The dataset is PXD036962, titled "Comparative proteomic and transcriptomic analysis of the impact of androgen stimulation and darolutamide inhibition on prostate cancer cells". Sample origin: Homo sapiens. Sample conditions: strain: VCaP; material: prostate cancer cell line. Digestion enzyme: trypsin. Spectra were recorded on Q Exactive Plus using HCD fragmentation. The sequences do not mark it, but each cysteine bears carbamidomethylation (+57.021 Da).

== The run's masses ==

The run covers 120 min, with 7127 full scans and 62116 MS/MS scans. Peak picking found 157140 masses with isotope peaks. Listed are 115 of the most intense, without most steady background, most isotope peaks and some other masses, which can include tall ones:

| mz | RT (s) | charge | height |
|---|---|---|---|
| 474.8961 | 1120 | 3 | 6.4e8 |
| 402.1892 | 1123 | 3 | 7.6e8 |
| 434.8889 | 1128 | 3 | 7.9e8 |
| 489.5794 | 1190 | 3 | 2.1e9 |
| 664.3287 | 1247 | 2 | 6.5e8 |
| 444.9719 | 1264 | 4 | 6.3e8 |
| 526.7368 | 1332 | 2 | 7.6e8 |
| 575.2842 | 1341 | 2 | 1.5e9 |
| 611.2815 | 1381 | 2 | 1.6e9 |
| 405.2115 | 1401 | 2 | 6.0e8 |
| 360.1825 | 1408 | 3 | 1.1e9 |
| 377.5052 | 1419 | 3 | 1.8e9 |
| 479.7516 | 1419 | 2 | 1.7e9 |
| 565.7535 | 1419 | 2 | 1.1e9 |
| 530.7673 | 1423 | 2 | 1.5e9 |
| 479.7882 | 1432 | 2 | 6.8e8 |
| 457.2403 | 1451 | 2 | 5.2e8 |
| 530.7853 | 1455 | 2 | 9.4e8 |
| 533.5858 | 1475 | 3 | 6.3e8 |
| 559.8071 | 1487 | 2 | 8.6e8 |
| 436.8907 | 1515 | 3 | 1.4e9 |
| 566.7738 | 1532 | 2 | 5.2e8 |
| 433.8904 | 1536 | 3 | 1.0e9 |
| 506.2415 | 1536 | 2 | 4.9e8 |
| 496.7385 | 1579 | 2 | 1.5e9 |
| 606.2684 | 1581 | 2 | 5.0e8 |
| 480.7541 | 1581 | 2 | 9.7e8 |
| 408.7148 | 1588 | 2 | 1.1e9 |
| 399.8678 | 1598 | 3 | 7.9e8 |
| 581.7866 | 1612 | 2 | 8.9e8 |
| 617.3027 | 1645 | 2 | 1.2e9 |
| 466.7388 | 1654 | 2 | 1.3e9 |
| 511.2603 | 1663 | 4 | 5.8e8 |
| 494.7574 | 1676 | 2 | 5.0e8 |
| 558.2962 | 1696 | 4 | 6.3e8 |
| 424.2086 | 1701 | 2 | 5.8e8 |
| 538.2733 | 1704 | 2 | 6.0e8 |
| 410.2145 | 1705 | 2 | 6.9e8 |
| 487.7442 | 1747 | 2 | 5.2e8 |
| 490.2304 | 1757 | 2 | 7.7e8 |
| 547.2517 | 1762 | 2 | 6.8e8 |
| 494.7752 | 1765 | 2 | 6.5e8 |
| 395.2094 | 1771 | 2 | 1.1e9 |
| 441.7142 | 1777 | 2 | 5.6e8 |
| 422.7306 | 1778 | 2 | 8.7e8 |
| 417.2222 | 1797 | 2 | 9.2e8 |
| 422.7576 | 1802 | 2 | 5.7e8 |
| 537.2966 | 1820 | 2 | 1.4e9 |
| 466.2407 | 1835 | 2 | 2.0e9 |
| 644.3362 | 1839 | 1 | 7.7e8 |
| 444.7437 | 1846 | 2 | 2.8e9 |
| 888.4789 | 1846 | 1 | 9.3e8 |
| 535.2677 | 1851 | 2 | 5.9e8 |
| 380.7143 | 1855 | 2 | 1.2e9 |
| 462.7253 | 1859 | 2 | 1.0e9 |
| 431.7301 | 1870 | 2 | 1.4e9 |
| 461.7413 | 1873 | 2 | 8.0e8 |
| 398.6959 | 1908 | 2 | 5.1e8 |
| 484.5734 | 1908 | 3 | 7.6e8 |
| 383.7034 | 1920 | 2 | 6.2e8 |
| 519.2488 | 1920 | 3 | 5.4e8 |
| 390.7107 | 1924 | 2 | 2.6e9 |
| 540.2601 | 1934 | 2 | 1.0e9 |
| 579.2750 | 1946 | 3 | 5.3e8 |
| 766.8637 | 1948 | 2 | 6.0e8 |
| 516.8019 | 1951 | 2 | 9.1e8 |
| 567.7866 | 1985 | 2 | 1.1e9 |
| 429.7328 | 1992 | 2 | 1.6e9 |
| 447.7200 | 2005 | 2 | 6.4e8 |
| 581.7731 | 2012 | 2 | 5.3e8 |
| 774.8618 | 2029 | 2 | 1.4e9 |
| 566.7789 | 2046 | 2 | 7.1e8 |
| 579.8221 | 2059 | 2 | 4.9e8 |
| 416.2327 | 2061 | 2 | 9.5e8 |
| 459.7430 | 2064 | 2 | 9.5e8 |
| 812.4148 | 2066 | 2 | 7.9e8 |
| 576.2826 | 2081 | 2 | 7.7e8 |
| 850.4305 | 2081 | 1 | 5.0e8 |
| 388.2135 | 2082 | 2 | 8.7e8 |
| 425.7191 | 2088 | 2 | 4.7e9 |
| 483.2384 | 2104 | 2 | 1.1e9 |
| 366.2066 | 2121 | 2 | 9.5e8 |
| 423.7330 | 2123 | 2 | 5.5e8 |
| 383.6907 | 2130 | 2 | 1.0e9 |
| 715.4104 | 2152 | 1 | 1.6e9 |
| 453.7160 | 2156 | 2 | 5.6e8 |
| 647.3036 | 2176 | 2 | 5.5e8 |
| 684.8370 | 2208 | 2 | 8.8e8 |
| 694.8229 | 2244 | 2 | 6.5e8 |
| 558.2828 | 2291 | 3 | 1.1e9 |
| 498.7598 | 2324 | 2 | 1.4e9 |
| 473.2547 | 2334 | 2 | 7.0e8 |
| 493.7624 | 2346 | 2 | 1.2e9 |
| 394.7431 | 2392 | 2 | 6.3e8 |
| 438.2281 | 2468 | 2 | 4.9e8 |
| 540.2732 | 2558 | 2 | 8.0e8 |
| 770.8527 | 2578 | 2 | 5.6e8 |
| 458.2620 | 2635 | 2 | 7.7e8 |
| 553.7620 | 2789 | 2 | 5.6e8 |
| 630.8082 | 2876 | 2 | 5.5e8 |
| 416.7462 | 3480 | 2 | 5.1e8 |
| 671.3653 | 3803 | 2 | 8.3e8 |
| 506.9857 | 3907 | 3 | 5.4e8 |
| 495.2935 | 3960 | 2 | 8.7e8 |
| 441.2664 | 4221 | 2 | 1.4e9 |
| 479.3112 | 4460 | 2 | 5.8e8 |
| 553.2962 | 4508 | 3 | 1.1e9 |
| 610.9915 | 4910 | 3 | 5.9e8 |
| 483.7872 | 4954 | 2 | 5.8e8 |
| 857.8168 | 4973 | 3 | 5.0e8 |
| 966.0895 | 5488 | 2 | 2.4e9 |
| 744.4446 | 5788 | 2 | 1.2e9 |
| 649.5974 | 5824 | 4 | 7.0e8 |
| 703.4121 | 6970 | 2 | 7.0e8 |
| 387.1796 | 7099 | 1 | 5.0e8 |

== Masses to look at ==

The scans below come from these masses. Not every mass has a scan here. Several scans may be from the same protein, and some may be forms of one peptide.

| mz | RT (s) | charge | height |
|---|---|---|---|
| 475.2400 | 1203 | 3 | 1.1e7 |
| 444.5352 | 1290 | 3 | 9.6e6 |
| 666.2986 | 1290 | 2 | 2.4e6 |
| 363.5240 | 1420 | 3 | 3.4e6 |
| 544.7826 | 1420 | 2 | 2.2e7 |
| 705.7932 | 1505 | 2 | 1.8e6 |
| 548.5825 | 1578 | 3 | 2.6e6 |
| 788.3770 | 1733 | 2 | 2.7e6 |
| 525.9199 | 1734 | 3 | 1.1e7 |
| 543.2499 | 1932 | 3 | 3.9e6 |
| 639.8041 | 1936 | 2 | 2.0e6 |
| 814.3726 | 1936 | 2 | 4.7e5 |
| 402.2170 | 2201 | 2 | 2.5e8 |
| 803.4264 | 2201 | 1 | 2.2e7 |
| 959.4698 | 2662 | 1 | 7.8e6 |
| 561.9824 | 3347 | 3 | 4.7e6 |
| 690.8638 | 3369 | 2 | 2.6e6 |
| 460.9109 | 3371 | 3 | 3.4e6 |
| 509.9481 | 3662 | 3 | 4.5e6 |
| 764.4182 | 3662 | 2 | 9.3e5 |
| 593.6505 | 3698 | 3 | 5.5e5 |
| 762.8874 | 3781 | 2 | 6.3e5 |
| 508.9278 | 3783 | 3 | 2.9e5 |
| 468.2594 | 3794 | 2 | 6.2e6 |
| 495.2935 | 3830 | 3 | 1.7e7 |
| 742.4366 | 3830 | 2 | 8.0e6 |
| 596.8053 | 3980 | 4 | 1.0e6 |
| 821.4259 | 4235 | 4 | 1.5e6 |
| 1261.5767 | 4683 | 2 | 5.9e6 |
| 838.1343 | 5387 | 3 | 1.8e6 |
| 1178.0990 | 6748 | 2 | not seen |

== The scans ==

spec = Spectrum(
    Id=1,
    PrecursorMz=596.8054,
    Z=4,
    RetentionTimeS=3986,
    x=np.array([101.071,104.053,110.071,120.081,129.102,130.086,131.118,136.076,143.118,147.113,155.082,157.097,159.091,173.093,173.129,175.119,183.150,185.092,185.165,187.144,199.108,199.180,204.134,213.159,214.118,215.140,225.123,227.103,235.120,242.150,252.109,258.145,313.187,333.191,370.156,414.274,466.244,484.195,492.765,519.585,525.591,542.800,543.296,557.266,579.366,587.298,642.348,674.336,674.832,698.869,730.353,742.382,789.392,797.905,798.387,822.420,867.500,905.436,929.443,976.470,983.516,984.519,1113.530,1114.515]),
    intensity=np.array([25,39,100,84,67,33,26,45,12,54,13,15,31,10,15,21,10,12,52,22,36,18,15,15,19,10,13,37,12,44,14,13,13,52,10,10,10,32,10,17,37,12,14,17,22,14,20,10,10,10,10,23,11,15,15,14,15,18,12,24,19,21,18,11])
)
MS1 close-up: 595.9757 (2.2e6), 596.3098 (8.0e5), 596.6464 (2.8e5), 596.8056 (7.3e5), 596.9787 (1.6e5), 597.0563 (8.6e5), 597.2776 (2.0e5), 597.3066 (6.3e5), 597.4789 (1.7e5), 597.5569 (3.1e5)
What it could be:
#1 LQATLDMQSGIIHAAEEKDWK (firm, 99%)
From: 26S proteasome non-ATPase regulatory subunit 11 (PSMD11, O00231)
Fragment ions: immonium H at 110.071, y1-H2O at 129.102, y1 at 147.113, y2 at 333.191, b2 at 242.150, immonium M at 104.053, y1-NH3 at 130.086, immonium W at 159.091, immonium Q at 101.071, y8 at 976.470, y13(2+) at 742.382, b6 at 642.348, y9 at 1113.530, y7 at 905.436, y9(2+) at 557.266, y14-NH3(2+) at 797.905, b3 at 313.187, b2-NH3 at 225.123, SGI internal at 258.145, y16(2+) at 929.443, y12(2+) at 698.869, y12(3+) at 466.244

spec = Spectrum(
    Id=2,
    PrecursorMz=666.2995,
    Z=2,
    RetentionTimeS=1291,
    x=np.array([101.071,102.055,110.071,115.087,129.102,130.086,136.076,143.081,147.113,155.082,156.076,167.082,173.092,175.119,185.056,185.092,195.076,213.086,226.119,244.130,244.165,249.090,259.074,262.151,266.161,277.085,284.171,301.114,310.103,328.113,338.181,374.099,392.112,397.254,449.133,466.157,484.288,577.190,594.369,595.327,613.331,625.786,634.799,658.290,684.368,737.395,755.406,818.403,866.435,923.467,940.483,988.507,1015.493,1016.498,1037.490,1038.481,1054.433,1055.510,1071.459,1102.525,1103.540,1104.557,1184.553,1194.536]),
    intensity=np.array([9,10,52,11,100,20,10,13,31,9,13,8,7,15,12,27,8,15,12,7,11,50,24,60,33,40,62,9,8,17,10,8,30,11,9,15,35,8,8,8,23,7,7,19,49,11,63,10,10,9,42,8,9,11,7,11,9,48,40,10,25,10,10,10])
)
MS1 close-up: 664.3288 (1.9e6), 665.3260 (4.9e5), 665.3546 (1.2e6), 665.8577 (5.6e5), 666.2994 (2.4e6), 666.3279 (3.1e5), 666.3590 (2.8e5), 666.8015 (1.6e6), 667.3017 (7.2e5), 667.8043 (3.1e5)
What it could be:
#1 M(+15.99)EDGQAAESLHK (firm, 99%)
From: Neurofibromin (NF1, P21359)
Fragment ions: y1-H2O at 129.102, y7 at 755.406, y2 at 284.171, immonium H at 110.071, a2 at 249.090, y6 at 684.368, y10 at 1055.510, y9 at 940.483, b2 at 277.085, y4 at 484.288, y2-H2O at 266.161, y1 at 147.113, b3 at 392.112, b2-H2O at 259.074, y5 at 613.331, y1-NH3 at 130.086, b3-CH4SO at 328.113, b2-CH4SO at 213.086, AA internal at 143.081, y3 at 397.254, y10-NH3 at 1038.481, y7-H2O at 737.395, AA-CO internal at 115.087, y8-NH3 at 866.435, immonium E at 102.055, SLH internal at 338.181, y11 at 1184.553, immonium Q at 101.071, b4 at 449.133, DGQ internal at 301.114, b5 at 577.190, b3-H2O at 374.099

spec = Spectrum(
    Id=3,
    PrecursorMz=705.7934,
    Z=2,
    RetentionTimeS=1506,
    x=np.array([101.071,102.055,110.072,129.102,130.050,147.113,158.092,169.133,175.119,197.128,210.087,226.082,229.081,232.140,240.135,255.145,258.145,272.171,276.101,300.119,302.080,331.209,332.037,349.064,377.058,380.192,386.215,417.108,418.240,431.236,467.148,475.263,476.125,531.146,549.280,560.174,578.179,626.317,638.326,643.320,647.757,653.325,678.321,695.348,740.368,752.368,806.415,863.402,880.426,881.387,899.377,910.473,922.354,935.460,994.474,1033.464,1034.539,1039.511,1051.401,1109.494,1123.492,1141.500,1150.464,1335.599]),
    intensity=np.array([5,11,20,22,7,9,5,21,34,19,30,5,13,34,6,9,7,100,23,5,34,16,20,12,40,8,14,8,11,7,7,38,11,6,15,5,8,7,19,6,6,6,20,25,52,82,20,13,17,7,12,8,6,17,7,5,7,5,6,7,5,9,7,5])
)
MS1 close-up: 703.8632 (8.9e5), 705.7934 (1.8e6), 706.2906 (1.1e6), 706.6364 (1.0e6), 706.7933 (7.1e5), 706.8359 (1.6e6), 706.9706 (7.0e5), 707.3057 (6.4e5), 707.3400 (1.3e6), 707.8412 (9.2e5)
What it could be:
#1 D(-18.01)GM(+15.99)DNQGGYGSVGR (good, 85%)
From: Heterogeneous nuclear ribonucleoprotein H3 (HNRNPH3, P31942)
Fragment ions: y8 at 752.368, y5 at 475.263, b3 at 302.080, y1 at 175.119, y2 at 232.140, y7 at 695.348, y7-NH3 at 678.321, y6 at 638.326, y9 at 880.426, y3 at 331.209, y9-NH3 at 863.402, y4 at 418.240, b4 at 417.108, y11 at 1109.494, y10 at 994.474, b5-CH4SO at 467.148, b5 at 531.146, y1-NH3 at 158.092, immonium Q at 101.071

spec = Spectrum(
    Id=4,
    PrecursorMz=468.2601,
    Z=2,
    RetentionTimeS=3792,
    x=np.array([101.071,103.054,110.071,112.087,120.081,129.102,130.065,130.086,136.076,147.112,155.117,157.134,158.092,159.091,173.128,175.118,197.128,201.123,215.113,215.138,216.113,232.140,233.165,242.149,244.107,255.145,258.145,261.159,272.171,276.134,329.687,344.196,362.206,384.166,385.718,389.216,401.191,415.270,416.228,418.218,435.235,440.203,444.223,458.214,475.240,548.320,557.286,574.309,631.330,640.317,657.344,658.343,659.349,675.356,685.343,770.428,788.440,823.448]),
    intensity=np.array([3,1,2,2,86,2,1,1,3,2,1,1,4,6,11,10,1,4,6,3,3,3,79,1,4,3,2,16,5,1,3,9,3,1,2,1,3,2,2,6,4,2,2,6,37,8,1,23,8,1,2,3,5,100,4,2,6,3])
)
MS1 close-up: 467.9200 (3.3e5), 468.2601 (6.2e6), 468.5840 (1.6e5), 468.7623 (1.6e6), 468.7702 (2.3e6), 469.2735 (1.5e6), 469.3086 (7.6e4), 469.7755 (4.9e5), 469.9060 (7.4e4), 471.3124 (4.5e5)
What it could be:
#1 FITVGWGR (firm, 99%)
From: Elongator complex protein 1 (ELP1, O95163)
Fragment ions: y6 at 675.356, immonium F at 120.081, a2 at 233.165, y4 at 475.240, y5 at 574.309, b2 at 261.159, TV-CO internal at 173.128, y1 at 175.118, b3-H2O at 344.196, y7 at 788.440, y2-NH3 at 215.113, immonium W at 159.091, y4-NH3 at 458.214, y3 at 418.218, TV internal at 201.123, GW internal at 244.107, y1-NH3 at 158.092, b3 at 362.206, GW-CO internal at 216.113, y3-NH3 at 401.191, IT internal at 215.138, y2 at 232.140, immonium R-NH3 at 112.087, TVG internal at 258.145, y6-H2O at 657.344, TVGW internal at 444.223, y7-H2O at 770.428, y7-H2O(2+) at 385.718, IT-H2O internal at 197.128, y5-NH3 at 557.286

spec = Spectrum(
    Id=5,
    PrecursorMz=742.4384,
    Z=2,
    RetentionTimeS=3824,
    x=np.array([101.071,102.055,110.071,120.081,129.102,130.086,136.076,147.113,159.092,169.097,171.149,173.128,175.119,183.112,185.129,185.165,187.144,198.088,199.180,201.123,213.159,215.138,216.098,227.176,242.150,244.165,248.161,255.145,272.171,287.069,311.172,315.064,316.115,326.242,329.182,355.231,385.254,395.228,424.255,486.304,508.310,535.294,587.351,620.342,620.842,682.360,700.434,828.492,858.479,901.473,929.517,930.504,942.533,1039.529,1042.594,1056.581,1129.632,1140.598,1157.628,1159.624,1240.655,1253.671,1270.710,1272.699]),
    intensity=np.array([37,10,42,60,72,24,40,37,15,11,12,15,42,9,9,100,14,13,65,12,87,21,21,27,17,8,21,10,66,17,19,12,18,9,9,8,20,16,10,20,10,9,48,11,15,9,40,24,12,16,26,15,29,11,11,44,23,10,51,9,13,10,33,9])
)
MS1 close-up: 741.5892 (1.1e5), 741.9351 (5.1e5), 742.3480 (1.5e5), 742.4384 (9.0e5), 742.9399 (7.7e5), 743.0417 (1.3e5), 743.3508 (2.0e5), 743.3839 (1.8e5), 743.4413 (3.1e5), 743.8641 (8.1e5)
What it could be:
#1 ILQSIANHVLFTK (firm, 99%)
From: Neurofibromin (NF1, P21359)
Fragment ions: y1-H2O at 129.102, a2 at 199.180, immonium F at 120.081, immonium H at 110.071, y1 at 147.113, immonium Q at 101.071, b2 at 227.176, y8 at 929.517, y1-NH3 at 130.086, y10 at 1129.632, y2 at 248.161, LQS-H2O internal at 311.172, y3 at 395.228, y11-NH3(2+) at 620.842, y11-NH3 at 1240.655, y7 at 858.479, y9 at 1042.594, y11-H2O(2+) at 620.342, b4-H2O at 424.255, y4 at 508.310, LQS internal at 329.182, b3 at 355.231

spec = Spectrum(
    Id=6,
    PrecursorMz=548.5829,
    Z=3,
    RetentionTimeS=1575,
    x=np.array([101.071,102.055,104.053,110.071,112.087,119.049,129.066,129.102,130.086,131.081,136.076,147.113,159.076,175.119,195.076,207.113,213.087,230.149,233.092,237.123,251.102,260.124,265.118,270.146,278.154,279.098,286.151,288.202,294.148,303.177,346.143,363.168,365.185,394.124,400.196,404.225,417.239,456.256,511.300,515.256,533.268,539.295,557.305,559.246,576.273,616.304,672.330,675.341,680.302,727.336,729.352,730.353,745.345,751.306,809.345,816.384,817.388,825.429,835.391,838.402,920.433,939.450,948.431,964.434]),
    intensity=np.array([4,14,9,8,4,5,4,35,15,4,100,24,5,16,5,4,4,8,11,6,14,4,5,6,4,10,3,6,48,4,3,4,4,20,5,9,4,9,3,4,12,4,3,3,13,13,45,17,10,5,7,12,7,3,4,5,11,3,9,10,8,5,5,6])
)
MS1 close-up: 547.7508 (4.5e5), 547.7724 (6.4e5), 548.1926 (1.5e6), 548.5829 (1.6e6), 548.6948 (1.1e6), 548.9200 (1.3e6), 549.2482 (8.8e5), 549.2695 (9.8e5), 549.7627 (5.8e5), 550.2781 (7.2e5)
What it could be:
#1 RVAETDYEM(+15.99)ETQR (firm, 99%)
From: Neurofibromin (NF1, P21359)
Fragment ions: immonium Y at 136.076, b6 at 672.330, y1 at 175.119, immonium E at 102.055, y5-CH4SO at 616.304, y4 at 533.268, b7-H2O at 817.388, y5 at 680.302, y3 at 404.225, b7 at 835.391, b4 at 456.256, immonium M at 104.053, y6-CH4SO at 745.345, b8 at 964.434, immonium R-NH3 at 112.087, b5-H2O at 539.295, immonium Q at 101.071, y4-H2O at 515.256, y6 at 809.345, y2 at 303.177, y2-NH3 at 286.151, b5 at 557.305
Probably co-isolated: RQDSLESMK, charge 2, m/z 547.27; its peaks: y1 at 147.113, y2 at 278.154, y3 at 365.185, b3 at 400.196, b6 at 729.352, b7 at 816.384

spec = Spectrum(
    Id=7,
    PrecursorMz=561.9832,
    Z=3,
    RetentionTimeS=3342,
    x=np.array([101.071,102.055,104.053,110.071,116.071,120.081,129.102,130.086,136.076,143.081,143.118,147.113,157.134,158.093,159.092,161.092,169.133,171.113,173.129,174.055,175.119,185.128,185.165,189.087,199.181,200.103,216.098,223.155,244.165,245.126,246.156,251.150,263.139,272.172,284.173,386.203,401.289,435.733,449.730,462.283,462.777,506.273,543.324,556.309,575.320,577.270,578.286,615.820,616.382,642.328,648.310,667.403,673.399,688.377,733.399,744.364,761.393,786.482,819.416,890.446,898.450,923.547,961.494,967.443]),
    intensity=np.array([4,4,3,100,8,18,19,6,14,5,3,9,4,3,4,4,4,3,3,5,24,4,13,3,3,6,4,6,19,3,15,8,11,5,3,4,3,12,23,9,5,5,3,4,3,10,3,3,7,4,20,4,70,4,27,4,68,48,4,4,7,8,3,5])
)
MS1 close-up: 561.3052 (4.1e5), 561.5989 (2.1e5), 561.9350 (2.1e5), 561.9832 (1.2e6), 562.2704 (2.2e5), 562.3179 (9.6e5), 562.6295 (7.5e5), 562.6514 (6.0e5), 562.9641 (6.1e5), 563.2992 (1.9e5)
What it could be:
#1 RYQEALHLGSQLLR (firm, 99%)
From: 26S proteasome non-ATPase regulatory subunit 11 (PSMD11, O00231)
Fragment ions: immonium H at 110.071, y6 at 673.399, b6 at 761.393, y7 at 786.482, a6 at 733.399, y1 at 175.119, b7(2+) at 449.730, b5 at 648.310, immonium Y at 136.076, b4 at 577.270, LH internal at 251.150, y8 at 923.547, b7 at 898.450, y5 at 616.382, LH-CO internal at 223.155, b8(2+) at 506.273, b11(2+) at 642.328, AL internal at 185.128, immonium E at 102.055, p-NH3(3+) at 556.309, SQ internal at 216.098, immonium Q at 101.071, AL-CO internal at 157.134, LGSQ internal at 386.203, b6-NH3 at 744.364, y1-NH3 at 158.093, LG-CO internal at 143.118, LG internal at 171.113, y3 at 401.289

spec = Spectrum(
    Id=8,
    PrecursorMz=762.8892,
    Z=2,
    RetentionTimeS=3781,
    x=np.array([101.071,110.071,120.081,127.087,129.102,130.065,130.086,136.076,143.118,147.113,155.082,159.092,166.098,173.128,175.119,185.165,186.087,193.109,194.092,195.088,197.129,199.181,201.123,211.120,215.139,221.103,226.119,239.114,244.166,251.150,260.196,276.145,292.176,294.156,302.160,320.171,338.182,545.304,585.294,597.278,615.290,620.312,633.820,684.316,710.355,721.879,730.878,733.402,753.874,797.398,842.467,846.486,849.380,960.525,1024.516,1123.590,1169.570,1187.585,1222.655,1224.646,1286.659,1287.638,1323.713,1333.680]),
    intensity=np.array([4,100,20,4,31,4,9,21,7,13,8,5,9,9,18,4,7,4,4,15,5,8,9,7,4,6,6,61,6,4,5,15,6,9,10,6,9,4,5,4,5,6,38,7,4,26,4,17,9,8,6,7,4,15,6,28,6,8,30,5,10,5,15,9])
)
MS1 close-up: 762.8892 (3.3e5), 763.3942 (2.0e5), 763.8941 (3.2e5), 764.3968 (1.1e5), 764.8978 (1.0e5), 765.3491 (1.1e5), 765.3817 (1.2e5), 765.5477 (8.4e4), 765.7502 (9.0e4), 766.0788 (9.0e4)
What it could be:
#1 HTVYNIITNFM(+15.99)R (firm, 99%)
From: MMS19 nucleotide excision repair protein homolog (MMS19, Q96T76)
Fragment ions: immonium H at 110.071, b2 at 239.114, y10-CH4SO at 1222.655, y9-CH4SO at 1123.590, immonium Y at 136.076, immonium F at 120.081, y1 at 175.119, y6-CH4SO at 733.402, y8-CH4SO at 960.525, y11-CH4SO at 1323.713, y10 at 1286.659, p-H2O(2+) at 753.874, TV internal at 201.123, TV-CO internal at 173.128, b3 at 338.182, y6 at 797.398, y9 at 1187.585, y5 at 684.316, y7-CH4SO at 846.486, a2 at 211.120, y8 at 1024.516, b2-H2O at 221.103, y5-CH4SO at 620.312, y9-H2O at 1169.570, b3-H2O at 320.171, b5 at 615.290, y9-H2O(2+) at 585.294, IT-H2O internal at 197.129, b5-H2O at 597.278, b6-H2O at 710.355, IT internal at 215.139

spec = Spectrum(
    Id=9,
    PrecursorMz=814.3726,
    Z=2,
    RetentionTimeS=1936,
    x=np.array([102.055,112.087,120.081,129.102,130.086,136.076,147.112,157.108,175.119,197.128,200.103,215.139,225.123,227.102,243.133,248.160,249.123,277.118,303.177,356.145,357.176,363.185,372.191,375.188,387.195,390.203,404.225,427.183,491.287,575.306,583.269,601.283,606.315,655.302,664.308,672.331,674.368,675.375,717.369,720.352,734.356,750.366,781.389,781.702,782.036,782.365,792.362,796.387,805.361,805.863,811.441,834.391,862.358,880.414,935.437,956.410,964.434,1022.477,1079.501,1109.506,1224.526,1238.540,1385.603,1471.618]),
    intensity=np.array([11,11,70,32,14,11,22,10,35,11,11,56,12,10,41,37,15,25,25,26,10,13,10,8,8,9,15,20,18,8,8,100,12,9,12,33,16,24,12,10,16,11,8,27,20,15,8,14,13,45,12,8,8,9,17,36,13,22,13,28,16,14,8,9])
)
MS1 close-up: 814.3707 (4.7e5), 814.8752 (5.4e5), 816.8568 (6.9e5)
Against scan 6, the neutral mass is about 16.00 Da lighter. The peaks in common include that scan's b6, b8, y1, y2 and y3. Moved by the same mass: that scan's y5 to 664.308.
What it could be:
#1 RVAETDYEMETQR (firm, 99%)
From: Neurofibromin (NF1, P21359)
Fragment ions: p-NH3(2+) at 805.863, y7 at 956.410, y1 at 175.119, b6 at 672.331, y2 at 303.177, b10 at 1224.526, y3 at 404.225, p-H2O(2+) at 805.361, b8 at 964.434, y5 at 664.308, immonium R-NH3 at 112.087, immonium Y at 136.076, immonium E at 102.055, y1-H2O at 157.108, b6-NH3 at 655.302, y3-NH3 at 387.195

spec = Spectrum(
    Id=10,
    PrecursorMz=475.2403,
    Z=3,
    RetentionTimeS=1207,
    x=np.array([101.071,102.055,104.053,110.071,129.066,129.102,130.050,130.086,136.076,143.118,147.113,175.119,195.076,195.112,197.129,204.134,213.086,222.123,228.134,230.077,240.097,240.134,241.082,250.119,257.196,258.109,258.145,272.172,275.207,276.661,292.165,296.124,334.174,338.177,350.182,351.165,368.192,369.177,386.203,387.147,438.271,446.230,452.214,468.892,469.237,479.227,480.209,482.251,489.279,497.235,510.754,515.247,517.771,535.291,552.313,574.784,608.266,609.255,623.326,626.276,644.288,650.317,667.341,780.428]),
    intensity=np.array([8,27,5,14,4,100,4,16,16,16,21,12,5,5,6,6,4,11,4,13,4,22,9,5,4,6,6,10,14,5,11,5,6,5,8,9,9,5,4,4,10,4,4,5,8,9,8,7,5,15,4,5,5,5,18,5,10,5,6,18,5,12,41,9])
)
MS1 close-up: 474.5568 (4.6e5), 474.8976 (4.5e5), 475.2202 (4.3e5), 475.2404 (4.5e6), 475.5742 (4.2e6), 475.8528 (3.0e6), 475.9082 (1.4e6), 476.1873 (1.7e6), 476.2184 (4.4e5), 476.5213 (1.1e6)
What it could be:
#1 EKQEEIDNYKK (firm, 99%)
From: ELKS/Rab6-interacting/CAST family member 1 (ERC1, Q8IUD2)
Fragment ions: y1-H2O at 129.102, y5 at 667.341, a1 at 102.055, b2-H2O at 240.134, y1 at 147.113, y4 at 552.313, b5-H2O at 626.276, y1-NH3 at 130.086, immonium Y at 136.076, b4-H2O at 497.235, y2 at 275.207, DN internal at 230.077, y5-NH3 at 650.317, YK internal at 292.165, y3 at 438.271, b3-H2O at 368.192, y6 at 780.428, immonium Q at 101.071, p-H2O(3+) at 469.237, QE internal at 258.109, y5(2+) at 334.174, b2 at 258.145, y4(2+) at 276.661, b5 at 644.288, b3-NH3 at 369.177, y9-H2O(2+) at 574.784, y4-NH3 at 535.291, b4 at 515.247, y7-H2O(2+) at 446.230, y8-H2O(2+) at 510.754, QE-H2O internal at 240.097, y2-H2O at 257.196, b3 at 386.203

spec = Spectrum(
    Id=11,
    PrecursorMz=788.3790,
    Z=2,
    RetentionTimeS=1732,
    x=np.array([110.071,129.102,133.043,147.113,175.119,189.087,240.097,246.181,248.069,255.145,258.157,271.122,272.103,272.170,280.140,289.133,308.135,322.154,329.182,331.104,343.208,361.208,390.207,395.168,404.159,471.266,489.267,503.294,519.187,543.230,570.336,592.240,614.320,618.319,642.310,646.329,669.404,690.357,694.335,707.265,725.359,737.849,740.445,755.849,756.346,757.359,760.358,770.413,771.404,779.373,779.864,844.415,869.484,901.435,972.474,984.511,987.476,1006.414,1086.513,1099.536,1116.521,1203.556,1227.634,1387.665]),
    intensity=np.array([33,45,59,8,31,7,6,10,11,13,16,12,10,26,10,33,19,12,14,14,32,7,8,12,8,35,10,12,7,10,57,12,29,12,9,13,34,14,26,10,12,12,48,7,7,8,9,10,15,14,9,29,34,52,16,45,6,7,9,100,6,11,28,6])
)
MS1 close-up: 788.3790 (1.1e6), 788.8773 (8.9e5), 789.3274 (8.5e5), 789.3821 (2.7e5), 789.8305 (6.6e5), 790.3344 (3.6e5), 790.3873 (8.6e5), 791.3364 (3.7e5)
What it could be:
#1 TSCKDDEAVVQAPR (firm, 99%)
From: Nuclear pore complex protein Nup214 (NUP214, P35658)
Fragment ions: y10 at 1099.536, immonium C(cam) at 133.043, y5 at 570.336, y7 at 740.445, y9 at 984.511, y4 at 471.266, y8 at 869.484, y6 at 669.404, CK internal at 289.133, y3 at 343.208, y1 at 175.119, y11(2+) at 614.320, y11 at 1227.634, y2 at 272.170, y12(2+) at 694.335, b3-H2O at 331.104, p-H2O(2+) at 779.373, y2-NH3 at 255.145, y13(2+) at 737.849, b5 at 592.240, SC internal at 248.069, b6 at 707.265, p-NH3(2+) at 779.864, CKD internal at 404.159, b9 at 1006.414, CKDD internal at 519.187, b2 at 189.087, y12 at 1387.665
Probably co-isolated: EDSCNAGPEDIQSR, charge 2, m/z 789.33; its peaks: y3 at 390.207, y4 at 503.294, y5 at 618.319, y7 at 844.415, y8 at 901.435, y9 at 972.474, y10 at 1086.513

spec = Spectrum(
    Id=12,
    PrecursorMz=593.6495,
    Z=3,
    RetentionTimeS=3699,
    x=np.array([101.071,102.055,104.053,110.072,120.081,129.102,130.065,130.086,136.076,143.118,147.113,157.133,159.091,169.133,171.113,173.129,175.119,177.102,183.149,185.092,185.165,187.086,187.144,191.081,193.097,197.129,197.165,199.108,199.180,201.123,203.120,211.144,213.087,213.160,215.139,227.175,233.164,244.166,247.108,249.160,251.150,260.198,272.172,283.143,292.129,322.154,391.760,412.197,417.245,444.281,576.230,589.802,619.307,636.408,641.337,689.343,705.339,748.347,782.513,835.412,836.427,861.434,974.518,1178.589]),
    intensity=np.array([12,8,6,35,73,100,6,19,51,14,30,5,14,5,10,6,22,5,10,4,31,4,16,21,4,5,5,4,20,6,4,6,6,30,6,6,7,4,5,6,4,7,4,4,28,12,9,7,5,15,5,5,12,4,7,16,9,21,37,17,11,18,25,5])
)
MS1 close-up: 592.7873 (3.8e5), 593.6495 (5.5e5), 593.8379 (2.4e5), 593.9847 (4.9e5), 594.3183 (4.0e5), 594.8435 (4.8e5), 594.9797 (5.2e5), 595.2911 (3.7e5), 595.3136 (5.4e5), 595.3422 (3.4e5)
What it could be: no reliable match

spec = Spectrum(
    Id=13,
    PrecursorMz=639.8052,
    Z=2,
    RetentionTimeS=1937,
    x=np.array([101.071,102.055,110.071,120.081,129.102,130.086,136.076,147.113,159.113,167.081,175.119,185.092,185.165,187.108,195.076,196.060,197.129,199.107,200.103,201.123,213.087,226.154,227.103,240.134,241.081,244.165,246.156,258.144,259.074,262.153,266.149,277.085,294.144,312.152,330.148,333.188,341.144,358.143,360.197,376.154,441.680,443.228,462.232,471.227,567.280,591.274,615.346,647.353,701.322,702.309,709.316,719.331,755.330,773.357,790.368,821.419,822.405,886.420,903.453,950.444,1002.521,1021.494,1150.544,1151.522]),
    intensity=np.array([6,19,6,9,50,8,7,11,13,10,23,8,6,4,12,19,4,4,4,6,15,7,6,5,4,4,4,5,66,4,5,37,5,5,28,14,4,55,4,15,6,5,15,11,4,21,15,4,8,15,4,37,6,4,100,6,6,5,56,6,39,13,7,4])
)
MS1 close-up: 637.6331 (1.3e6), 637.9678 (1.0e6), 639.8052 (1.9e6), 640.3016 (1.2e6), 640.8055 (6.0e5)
What it could be:
#1 EM(+15.99)VLAQEESAR (firm, 99%)
From: ELKS/Rab6-interacting/CAST family member 1 (ERC1, Q8IUD2)
Fragment ions: y7 at 790.368, b2-H2O at 259.074, y8 at 903.453, b3-H2O at 358.143, y9 at 1002.521, b2 at 277.085, y6 at 719.331, y1 at 175.119, y5 at 591.274, a1 at 102.055, b3 at 376.154, y4 at 462.232, b2-CH4SO at 213.087, y6-NH3 at 702.309, y3 at 333.188, b4-H2O at 471.227, y6-H2O at 701.322, immonium Q at 101.071, y8-H2O(2+) at 443.228, y8-NH3 at 886.420, M(+15.99)VL internal at 360.197, AQ internal at 200.103, y2 at 246.156

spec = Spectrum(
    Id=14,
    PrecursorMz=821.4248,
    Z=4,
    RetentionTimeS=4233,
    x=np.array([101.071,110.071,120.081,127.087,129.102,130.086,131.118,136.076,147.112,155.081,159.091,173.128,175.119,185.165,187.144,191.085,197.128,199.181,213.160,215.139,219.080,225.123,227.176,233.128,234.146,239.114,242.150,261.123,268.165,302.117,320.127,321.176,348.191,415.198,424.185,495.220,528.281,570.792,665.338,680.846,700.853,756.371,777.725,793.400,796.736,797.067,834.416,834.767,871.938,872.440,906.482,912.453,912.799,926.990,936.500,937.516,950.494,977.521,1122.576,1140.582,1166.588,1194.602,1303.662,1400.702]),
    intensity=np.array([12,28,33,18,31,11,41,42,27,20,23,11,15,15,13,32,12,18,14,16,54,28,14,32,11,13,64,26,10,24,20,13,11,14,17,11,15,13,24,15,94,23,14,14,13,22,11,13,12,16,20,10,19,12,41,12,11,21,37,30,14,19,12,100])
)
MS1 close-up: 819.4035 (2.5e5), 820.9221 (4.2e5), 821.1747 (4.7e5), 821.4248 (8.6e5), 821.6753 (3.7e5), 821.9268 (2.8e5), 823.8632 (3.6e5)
What it could be:
#1 M(+15.99)ATLLAYLGPPEHKPVADTHWSSLNLTSSK picked at isotope +2 (good, 90%)
From: Neurofibromin (NF1, P21359)
Fragment ions: b2 at 219.080, immonium Y at 136.076, y9 at 936.500, y10 at 1122.576, a2 at 191.085, y1-H2O at 129.102, immonium H at 110.071, y1 at 147.112, b3-H2O at 302.117, immonium W at 159.091, y22(3+) 13C at 797.067, b3 at 320.127, b2-CH4SO at 155.081, y22(2+) at 1194.602, y16(2+) 13C at 872.440, y12(2+) at 680.846, b5-H2O at 528.281, b4-H2O at 415.198, y21(3+) at 777.725, y3 at 321.176, y22(3+) at 796.736, y17-H2O(2+) at 926.990, y16(2+) at 871.938, b9 at 950.494, y2 at 234.146, LAY internal at 348.191, y1-NH3 at 130.086, y25(3+) at 912.453, LGP internal at 268.165

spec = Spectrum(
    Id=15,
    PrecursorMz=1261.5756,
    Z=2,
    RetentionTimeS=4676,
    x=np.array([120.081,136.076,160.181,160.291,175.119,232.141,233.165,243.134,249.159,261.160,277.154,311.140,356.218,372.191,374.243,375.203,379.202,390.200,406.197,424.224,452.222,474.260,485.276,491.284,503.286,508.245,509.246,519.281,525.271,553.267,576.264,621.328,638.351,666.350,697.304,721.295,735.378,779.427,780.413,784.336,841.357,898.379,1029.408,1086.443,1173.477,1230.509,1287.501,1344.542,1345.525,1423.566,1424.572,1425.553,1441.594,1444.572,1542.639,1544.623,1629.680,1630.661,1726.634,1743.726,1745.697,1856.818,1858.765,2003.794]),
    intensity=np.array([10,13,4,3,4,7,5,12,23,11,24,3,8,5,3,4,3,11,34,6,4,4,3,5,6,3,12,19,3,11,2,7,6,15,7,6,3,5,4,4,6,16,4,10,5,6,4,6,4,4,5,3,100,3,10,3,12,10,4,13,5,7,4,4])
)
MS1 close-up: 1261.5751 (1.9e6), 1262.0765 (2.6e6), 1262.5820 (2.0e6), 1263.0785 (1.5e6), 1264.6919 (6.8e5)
What it could be:
#1 YIELFLNSTPGGGSGMGGSGMGGYGR (firm, 99%)
From: Heterogeneous nuclear ribonucleoprotein H3 (HNRNPH3, P31942)
Fragment ions: y17 at 1441.594, b3 at 406.197, b2 at 277.154, a2 at 249.159, b4 at 519.281, y10 at 898.379, b5 at 666.350, y20 at 1743.726, immonium Y at 136.076, y5 at 509.246, y19 at 1629.680, IE internal at 243.134, ELF internal at 390.200, LF internal at 261.160, y12 at 1086.443, y18 at 1542.639, immonium F at 120.081, IEL internal at 356.218, y7 at 697.304, y2 at 232.141, y21 at 1856.818, IELF internal at 503.286, a5 at 638.351, y17(2+) at 721.295, y16 at 1344.542, y9 at 841.357, y14 at 1230.509, b6 at 779.427, y17-NH3 at 1424.572, LF-CO internal at 233.165, ELF-H2O internal at 372.191, a4 at 491.284, y13 at 1173.477, y8 at 784.336, y1 at 175.119, y17-H2O at 1423.566, y4 at 452.222, FLN internal at 375.203, y15 at 1287.501, y11 at 1029.408, LFL internal at 374.243

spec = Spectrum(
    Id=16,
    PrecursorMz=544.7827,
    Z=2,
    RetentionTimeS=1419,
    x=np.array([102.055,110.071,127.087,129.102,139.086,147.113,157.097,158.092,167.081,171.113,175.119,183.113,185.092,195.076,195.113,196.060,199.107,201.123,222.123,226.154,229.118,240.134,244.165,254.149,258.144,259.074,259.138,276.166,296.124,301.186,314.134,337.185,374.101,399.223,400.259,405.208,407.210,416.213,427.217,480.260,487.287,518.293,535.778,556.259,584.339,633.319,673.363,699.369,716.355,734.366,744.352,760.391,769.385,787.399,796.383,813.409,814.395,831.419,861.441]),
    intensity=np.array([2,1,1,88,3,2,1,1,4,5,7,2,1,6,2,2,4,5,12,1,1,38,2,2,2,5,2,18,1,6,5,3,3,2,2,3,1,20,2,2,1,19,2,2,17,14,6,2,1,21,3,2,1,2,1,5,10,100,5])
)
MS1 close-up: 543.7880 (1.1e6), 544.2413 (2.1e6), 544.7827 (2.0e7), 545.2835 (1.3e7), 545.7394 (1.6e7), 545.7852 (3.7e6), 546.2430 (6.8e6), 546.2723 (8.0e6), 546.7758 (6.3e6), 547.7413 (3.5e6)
What it could be:
#1 EKPTDLETR (firm, 99%)
From: Neurofibromin (NF1, P21359)
Fragment ions: y7 at 831.419, b2-H2O at 240.134, y6 at 734.366, y7(2+) at 416.213, y4 at 518.293, y2 at 276.166, y5 at 633.319, y7-NH3 at 814.395, y1 at 175.119, DL-CO internal at 201.123, PT-CO internal at 171.113, PTD internal at 314.134, PT internal at 199.107, y3 at 405.208, b3-H2O at 337.185, PTDLE internal at 556.259, PTDL internal at 427.217, b2 at 258.144, y8(2+) at 480.260, y2-NH3 at 259.138, a1 at 102.055, p-H2O(2+) at 535.778, y6-H2O at 716.355, y1-NH3 at 158.092, DL internal at 229.118, PTD-H2O internal at 296.124, KP internal at 226.154
Probably co-isolated: EM(+15.99)DDPSVGPK, charge 2, m/z 545.74; its peaks: y1 at 147.113, y2 at 244.165, y3 at 301.186, y5 at 487.287, y6 at 584.339, y7 at 699.369

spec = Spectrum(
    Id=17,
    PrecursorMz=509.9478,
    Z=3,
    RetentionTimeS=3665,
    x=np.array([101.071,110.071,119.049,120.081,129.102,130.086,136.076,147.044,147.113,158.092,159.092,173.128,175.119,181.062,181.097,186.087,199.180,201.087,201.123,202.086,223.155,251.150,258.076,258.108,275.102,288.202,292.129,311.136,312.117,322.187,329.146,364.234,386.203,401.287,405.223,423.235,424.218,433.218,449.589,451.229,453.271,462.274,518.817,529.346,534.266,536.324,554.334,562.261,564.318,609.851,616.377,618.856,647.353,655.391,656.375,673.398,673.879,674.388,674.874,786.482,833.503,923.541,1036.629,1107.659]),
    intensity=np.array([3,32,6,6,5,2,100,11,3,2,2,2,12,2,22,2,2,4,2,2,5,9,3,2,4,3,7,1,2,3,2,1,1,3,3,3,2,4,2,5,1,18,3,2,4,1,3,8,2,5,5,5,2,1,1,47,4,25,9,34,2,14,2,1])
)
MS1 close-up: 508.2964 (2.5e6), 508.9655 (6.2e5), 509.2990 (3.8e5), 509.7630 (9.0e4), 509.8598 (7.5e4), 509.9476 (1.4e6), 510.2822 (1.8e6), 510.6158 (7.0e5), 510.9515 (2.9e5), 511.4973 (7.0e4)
Relative to scan 7, the neutral mass is about 156.11 Da lighter. Shared peaks include that scan's y1, y3, y5, y6, y7 and y8.
What it could be:
#1 YQEALHLGSQLLR (firm, 99%)
From: 26S proteasome non-ATPase regulatory subunit 11 (PSMD11, O00231)
Fragment ions: immonium Y at 136.076, y6 at 673.398, y7 at 786.482, immonium H at 110.071, y8(2+) at 462.274, y8 at 923.541, y1 at 175.119, LH internal at 251.150, b2 at 292.129, LH-CO internal at 223.155, y11(2+) at 618.856, y11-H2O(2+) at 609.851, y5 at 616.377, EALH internal at 451.229, b2-NH3 at 275.102, y12-H2O(2+) at 673.879, EA internal at 201.087, ALH internal at 322.187, y9(2+) at 518.817, y2 at 288.202, y10(2+) at 554.334, immonium Q at 101.071, y3 at 401.287, QEA internal at 329.146, QE internal at 258.108, y4 at 529.346, y1-NH3 at 158.092, y9 at 1036.629, QEA-H2O internal at 311.136, y10 at 1107.659, y6-NH3 at 656.375, y8-H2O(2+) at 453.271, y6-H2O at 655.391, LGSQ internal at 386.203, LHL internal at 364.234

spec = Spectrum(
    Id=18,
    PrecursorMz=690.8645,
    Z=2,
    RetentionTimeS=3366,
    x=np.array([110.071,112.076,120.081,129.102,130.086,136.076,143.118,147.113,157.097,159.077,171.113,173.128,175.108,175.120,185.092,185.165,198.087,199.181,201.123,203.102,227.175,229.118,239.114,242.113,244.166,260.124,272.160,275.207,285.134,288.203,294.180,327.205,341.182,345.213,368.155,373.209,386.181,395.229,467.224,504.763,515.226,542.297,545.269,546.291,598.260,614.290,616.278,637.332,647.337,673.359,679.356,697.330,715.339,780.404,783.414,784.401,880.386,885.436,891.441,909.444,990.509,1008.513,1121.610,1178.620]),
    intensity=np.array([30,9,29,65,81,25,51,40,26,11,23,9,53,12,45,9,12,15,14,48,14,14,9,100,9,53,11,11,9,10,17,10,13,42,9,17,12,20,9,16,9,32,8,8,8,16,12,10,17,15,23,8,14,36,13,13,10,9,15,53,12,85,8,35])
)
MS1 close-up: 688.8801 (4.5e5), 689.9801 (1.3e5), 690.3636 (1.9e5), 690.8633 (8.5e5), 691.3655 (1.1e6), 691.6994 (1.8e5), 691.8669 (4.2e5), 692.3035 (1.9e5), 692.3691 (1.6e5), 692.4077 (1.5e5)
What it could be:
#1 TTGIVETHFTFK (firm, 99%)
From: Guanine nucleotide-binding protein G(i) subunit alpha-3 (GNAI3, P08754) (or a close relative)
Fragment ions: b3-H2O at 242.113, y8 at 1008.513, y1-NH3 at 130.086, y1-H2O at 129.102, y7 at 909.444, a2 at 175.108, b3 at 260.124, GI-CO internal at 143.118, b2 at 203.102, b2-H2O at 185.092, a4 at 345.213, y1 at 147.113, y6 at 780.404, y10 at 1178.620, y4 at 542.297, immonium H at 110.071, immonium F at 120.081, y5 at 679.356, GI internal at 171.113, y3 at 395.229, b4 at 373.209, y2 at 294.180, y8(2+) at 504.763, y7-H2O at 891.441, VE internal at 229.118, VE-CO internal at 201.123, y8-H2O at 990.509, THF internal at 386.181, TGI internal at 272.160, TG internal at 159.077, ETH internal at 368.155, ETHF internal at 515.226, TH internal at 239.114, HF internal at 285.134, VETH internal at 467.224

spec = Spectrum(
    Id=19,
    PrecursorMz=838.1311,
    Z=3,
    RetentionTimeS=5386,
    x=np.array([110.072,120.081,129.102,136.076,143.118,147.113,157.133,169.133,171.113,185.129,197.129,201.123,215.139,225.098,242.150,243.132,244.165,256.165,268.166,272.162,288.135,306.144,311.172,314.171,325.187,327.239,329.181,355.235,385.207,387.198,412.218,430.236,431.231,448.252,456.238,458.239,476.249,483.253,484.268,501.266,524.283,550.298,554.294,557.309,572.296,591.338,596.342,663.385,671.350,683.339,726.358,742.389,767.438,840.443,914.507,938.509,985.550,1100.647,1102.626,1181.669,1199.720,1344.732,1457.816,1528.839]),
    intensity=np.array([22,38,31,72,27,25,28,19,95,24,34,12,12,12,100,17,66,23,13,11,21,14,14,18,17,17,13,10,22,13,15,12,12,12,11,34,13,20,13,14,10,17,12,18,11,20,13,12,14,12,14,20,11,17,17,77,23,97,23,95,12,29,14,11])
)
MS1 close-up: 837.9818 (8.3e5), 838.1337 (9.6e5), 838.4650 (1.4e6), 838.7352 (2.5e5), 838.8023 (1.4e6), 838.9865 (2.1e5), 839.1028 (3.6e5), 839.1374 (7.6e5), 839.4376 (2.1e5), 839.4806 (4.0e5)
What it could be:
#1 VAALEASGTLAALYPVAFSSHLVPK (firm, 99%)
From: MMS19 nucleotide excision repair protein homolog (MMS19, Q96T76)
Fragment ions: b3 at 242.150, y11 at 1181.669, b2 at 171.113, immonium Y at 136.076, y2 at 244.165, immonium F at 120.081, PV internal at 197.129, y1-H2O at 129.102, y12 at 1344.732, AL-CO internal at 157.133, a2 at 143.118, y1 at 147.113, AL internal at 185.129, y9 at 985.550, AAL internal at 256.165, AALE internal at 385.207, immonium H at 110.072, AFS-H2O internal at 288.135, y11(2+) at 591.338, PV-CO internal at 169.133, ALE internal at 314.171, LE internal at 243.132, y8 at 914.507, a4 at 327.239, AFS internal at 306.144, y13 at 1457.816, PVA internal at 268.166, YPVA internal at 431.231, y6-NH3 at 663.385, SH internal at 225.098, TL internal at 215.139, y14 at 1528.839, GTL internal at 272.162, y7 at 767.438, b4 at 355.235

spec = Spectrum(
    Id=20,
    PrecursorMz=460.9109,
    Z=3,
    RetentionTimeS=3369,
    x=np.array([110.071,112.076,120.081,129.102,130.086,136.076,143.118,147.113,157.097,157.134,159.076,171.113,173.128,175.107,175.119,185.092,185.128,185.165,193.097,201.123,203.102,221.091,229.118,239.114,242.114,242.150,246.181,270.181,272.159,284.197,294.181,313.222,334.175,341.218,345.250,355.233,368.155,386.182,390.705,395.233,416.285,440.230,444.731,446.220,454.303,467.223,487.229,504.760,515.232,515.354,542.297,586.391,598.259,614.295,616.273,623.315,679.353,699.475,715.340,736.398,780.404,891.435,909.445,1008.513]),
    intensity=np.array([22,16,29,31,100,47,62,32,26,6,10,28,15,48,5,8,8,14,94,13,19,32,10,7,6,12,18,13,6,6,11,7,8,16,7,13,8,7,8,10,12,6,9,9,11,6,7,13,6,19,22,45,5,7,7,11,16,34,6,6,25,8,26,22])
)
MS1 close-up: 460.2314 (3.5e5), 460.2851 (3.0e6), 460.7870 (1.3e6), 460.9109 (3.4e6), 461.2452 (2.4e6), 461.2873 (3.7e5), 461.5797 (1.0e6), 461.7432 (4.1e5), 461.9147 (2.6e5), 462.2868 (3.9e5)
Same neutral mass as scan 18, at another charge and at about the same time. Shared peaks include that scan's y2, y3, y4, y5, y6, y7, y8 and y8(2+).
What it could be:
#1 TTGIVETHFTFK (firm, 99%)
From: Guanine nucleotide-binding protein G(i) subunit alpha-3 (GNAI3, P08754) (or a close relative)
Fragment ions: y1-NH3 at 130.086, a2 at 175.107, y1 at 147.113, y1-H2O at 129.102, immonium F at 120.081, y7 at 909.445, y6 at 780.404, immonium H at 110.071, y4 at 542.297, y8 at 1008.513, b2 at 203.102, y5 at 679.353, y8(2+) at 504.760, GIV internal at 270.181, y2 at 294.181, y3 at 395.233, y7-H2O(2+) at 446.220, b2-H2O at 185.092, y7-H2O at 891.435, ETH internal at 368.155, y6(2+) at 390.705, THFT internal at 487.229, THF internal at 386.182, b3-H2O at 242.114, VETH internal at 467.223, TGI internal at 272.159
Probably co-isolated: GYLAVAVVK, charge 2, m/z 460.28; its peaks: b2 at 221.091, y2 at 246.181, b3 at 334.175, y3 at 345.250, y4 at 416.285, y5 at 515.354, y6 at 586.391, y7 at 699.475

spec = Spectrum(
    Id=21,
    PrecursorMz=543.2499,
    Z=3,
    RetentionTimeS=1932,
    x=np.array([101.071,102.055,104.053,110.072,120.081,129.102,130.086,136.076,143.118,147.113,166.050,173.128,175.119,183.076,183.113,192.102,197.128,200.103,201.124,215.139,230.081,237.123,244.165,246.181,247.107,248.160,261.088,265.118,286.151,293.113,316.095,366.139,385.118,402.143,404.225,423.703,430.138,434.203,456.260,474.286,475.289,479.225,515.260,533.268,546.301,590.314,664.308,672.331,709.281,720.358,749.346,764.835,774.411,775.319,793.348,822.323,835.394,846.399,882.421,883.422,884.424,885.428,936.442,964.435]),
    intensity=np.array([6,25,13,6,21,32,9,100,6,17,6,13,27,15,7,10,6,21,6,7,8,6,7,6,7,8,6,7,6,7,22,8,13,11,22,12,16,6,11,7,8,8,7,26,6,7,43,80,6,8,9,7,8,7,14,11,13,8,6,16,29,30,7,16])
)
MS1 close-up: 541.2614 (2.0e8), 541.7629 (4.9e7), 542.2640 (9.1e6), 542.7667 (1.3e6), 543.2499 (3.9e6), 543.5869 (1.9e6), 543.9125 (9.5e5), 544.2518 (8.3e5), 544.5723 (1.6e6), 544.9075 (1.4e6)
Same neutral mass as scan 9, in a different charge state and at about the same time. The peaks in common include scan 9's b6, b8, y1, y3 and y5.
What it could be:
#1 RVAETDYEMETQR (firm, 99%)
From: Neurofibromin (NF1, P21359)
Fragment ions: immonium Y at 136.076, b6 at 672.331, y5 at 664.308, y1 at 175.119, y4 at 533.268, immonium E at 102.055, y3 at 404.225, b2-NH3(2+) at 120.081, b8 at 964.435, y6 at 793.348, immonium M at 104.053, b7 at 835.394, b4 at 456.260, a8 at 936.442, YE internal at 293.113, YE-CO internal at 265.118, y4-H2O at 515.260, EM internal at 261.088, immonium Q at 101.071, y2-NH3 at 286.151

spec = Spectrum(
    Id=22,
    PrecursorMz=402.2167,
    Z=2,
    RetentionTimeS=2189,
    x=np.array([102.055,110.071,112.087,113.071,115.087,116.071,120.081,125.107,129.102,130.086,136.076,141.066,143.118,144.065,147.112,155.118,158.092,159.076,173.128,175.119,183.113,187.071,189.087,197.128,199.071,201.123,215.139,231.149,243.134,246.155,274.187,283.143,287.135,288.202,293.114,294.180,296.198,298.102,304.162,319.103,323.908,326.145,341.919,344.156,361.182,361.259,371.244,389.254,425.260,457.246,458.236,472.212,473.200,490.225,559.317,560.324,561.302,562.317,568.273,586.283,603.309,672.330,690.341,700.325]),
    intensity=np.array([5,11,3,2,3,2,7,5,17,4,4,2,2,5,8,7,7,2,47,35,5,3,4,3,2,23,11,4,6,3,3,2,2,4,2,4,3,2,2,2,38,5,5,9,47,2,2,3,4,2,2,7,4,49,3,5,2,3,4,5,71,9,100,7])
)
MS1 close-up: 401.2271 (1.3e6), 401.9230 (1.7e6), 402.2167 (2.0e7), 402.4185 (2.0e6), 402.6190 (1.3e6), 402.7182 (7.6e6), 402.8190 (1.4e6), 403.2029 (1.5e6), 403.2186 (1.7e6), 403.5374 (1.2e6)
What it could be:
#1 LSLEGER (firm, 99%)
From: Nuclear pore complex protein Nup214 (NUP214, P35658)
Fragment ions: y6 at 690.341, y5 at 603.309, y4 at 490.225, a2 at 173.128, y3 at 361.182, y1 at 175.119, b2 at 201.123, LE-CO internal at 215.139, y6-H2O at 672.330, y3-NH3 at 344.156, y4-H2O at 472.212, y1-NH3 at 158.092, LE internal at 243.134, b2-H2O at 183.113, y5-NH3 at 586.283, immonium E at 102.055, y4-NH3 at 473.200, EG internal at 187.071, b3-H2O at 296.198, immonium R-NH3 at 112.087, y2-NH3 at 287.135, y2 at 304.162, EG-CO internal at 159.076

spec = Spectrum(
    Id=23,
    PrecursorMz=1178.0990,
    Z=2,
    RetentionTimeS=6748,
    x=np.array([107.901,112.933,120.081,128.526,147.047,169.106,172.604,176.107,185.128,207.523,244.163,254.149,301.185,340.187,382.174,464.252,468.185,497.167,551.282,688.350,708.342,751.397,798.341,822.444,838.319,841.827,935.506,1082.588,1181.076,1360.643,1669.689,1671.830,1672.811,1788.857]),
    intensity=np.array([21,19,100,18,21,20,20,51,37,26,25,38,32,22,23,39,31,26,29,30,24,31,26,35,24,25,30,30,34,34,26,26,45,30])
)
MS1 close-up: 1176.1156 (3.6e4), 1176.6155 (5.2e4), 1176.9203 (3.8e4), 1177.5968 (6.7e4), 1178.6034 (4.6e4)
What it could be:
#1 IASFFSNNLDYFIASLSYGPK picked at isotope +1 (firm, 98%)
From: Protein phosphatase 1 regulatory subunit 21 (PPP1R21, Q6ZMI0)
Fragment ions: immonium F at 120.081, b15-H2O at 1672.811, y4 at 464.252, b3-H2O at 254.149, b2 at 185.128, y8 at 822.444, y3 at 301.185, y7 at 751.397, y10 at 1082.588, y16 at 1788.857, y9 at 935.506, y5 at 551.282, y2 at 244.163, SFF internal at 382.174

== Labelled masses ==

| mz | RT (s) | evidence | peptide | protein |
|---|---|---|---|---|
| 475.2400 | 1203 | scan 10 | EKQEEIDNYKK | ERC1 |
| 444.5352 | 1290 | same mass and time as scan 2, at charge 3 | M(+15.99)EDGQAAESLHK | NF1 |
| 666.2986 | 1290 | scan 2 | M(+15.99)EDGQAAESLHK | NF1 |
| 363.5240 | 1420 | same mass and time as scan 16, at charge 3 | EKPTDLETR | NF1 |
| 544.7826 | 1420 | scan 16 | EKPTDLETR | NF1 |
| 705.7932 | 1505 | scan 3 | D(-18.01)GM(+15.99)DNQGGYGSVGR | HNRNPH3 |
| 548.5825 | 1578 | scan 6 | RVAETDYEM(+15.99)ETQR | NF1 |
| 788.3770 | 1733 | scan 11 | TSCKDDEAVVQAPR | NUP214 |
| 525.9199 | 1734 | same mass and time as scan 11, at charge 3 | TSCKDDEAVVQAPR | NUP214 |
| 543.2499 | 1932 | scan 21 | RVAETDYEMETQR | NF1 |
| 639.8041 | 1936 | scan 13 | EM(+15.99)VLAQEESAR | ERC1 |
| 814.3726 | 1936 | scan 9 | RVAETDYEMETQR | NF1 |
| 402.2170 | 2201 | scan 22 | LSLEGER | NUP214 |
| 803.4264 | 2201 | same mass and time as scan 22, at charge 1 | LSLEGER | NUP214 |
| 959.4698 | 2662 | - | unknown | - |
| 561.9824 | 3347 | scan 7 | RYQEALHLGSQLLR | PSMD11 |
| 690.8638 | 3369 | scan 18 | TTGIVETHFTFK | GNAI3 (or a close relative) |
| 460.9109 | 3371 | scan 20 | TTGIVETHFTFK | GNAI3 (or a close relative) |
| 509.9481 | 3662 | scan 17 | YQEALHLGSQLLR | PSMD11 |
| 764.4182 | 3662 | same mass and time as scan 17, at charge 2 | YQEALHLGSQLLR | PSMD11 |
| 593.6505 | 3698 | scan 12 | unknown | - |
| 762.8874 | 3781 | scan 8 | HTVYNIITNFM(+15.99)R | MMS19 |
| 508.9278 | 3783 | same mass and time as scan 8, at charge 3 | HTVYNIITNFM(+15.99)R | MMS19 |
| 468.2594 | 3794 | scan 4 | FITVGWGR | ELP1 |
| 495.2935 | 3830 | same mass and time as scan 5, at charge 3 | ILQSIANHVLFTK | NF1 |
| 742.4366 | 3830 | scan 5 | ILQSIANHVLFTK | NF1 |
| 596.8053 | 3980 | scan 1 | LQATLDMQSGIIHAAEEKDWK | PSMD11 |
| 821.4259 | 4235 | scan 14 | M(+15.99)ATLLAYLGPPEHKPVADTHWSSLNLTSSK picked at isotope +2 | NF1 |
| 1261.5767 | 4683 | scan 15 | YIELFLNSTPGGGSGMGGSGMGGYGR | HNRNPH3 |
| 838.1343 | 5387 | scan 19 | VAALEASGTLAALYPVAFSSHLVPK | MMS19 |
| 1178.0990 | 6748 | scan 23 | IASFFSNNLDYFIASLSYGPK picked at isotope +1 | PPP1R21 |

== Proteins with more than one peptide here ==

- Scans 1, 7 and 17: 3 peptides of 26S proteasome non-ATPase regulatory subunit 11 (PSMD11, O00231). These scans cover residues 142-155 and 206-226 of its 422 residues.
- Scans 2, 5, 6, 9, 14, 16 and 21: 5 peptides of Neurofibromin (NF1, P21359). These scans cover residues 479-487, 799-810, 1445-1457, 1539-1568 and 2571-2583 of its 2839 residues.
- Scans 3 and 15: 2 peptides of Heterogeneous nuclear ribonucleoprotein H3 (HNRNPH3, P31942). These scans cover residues 262-301 of its 346 residues.
- Scans 8 and 19: 2 peptides of MMS19 nucleotide excision repair protein homolog (MMS19, Q96T76). These scans cover residues 149-160 and 504-528 of its 1030 residues.
- Scans 10 and 13: 2 peptides of ELKS/Rab6-interacting/CAST family member 1 (ERC1, Q8IUD2). These scans cover residues 642-652 and 857-867 of its 1116 residues.
- Scans 11 and 22: 2 peptides of Nuclear pore complex protein Nup214 (NUP214, P35658). These scans cover residues 420-426 and 1001-1014 of its 2090 residues.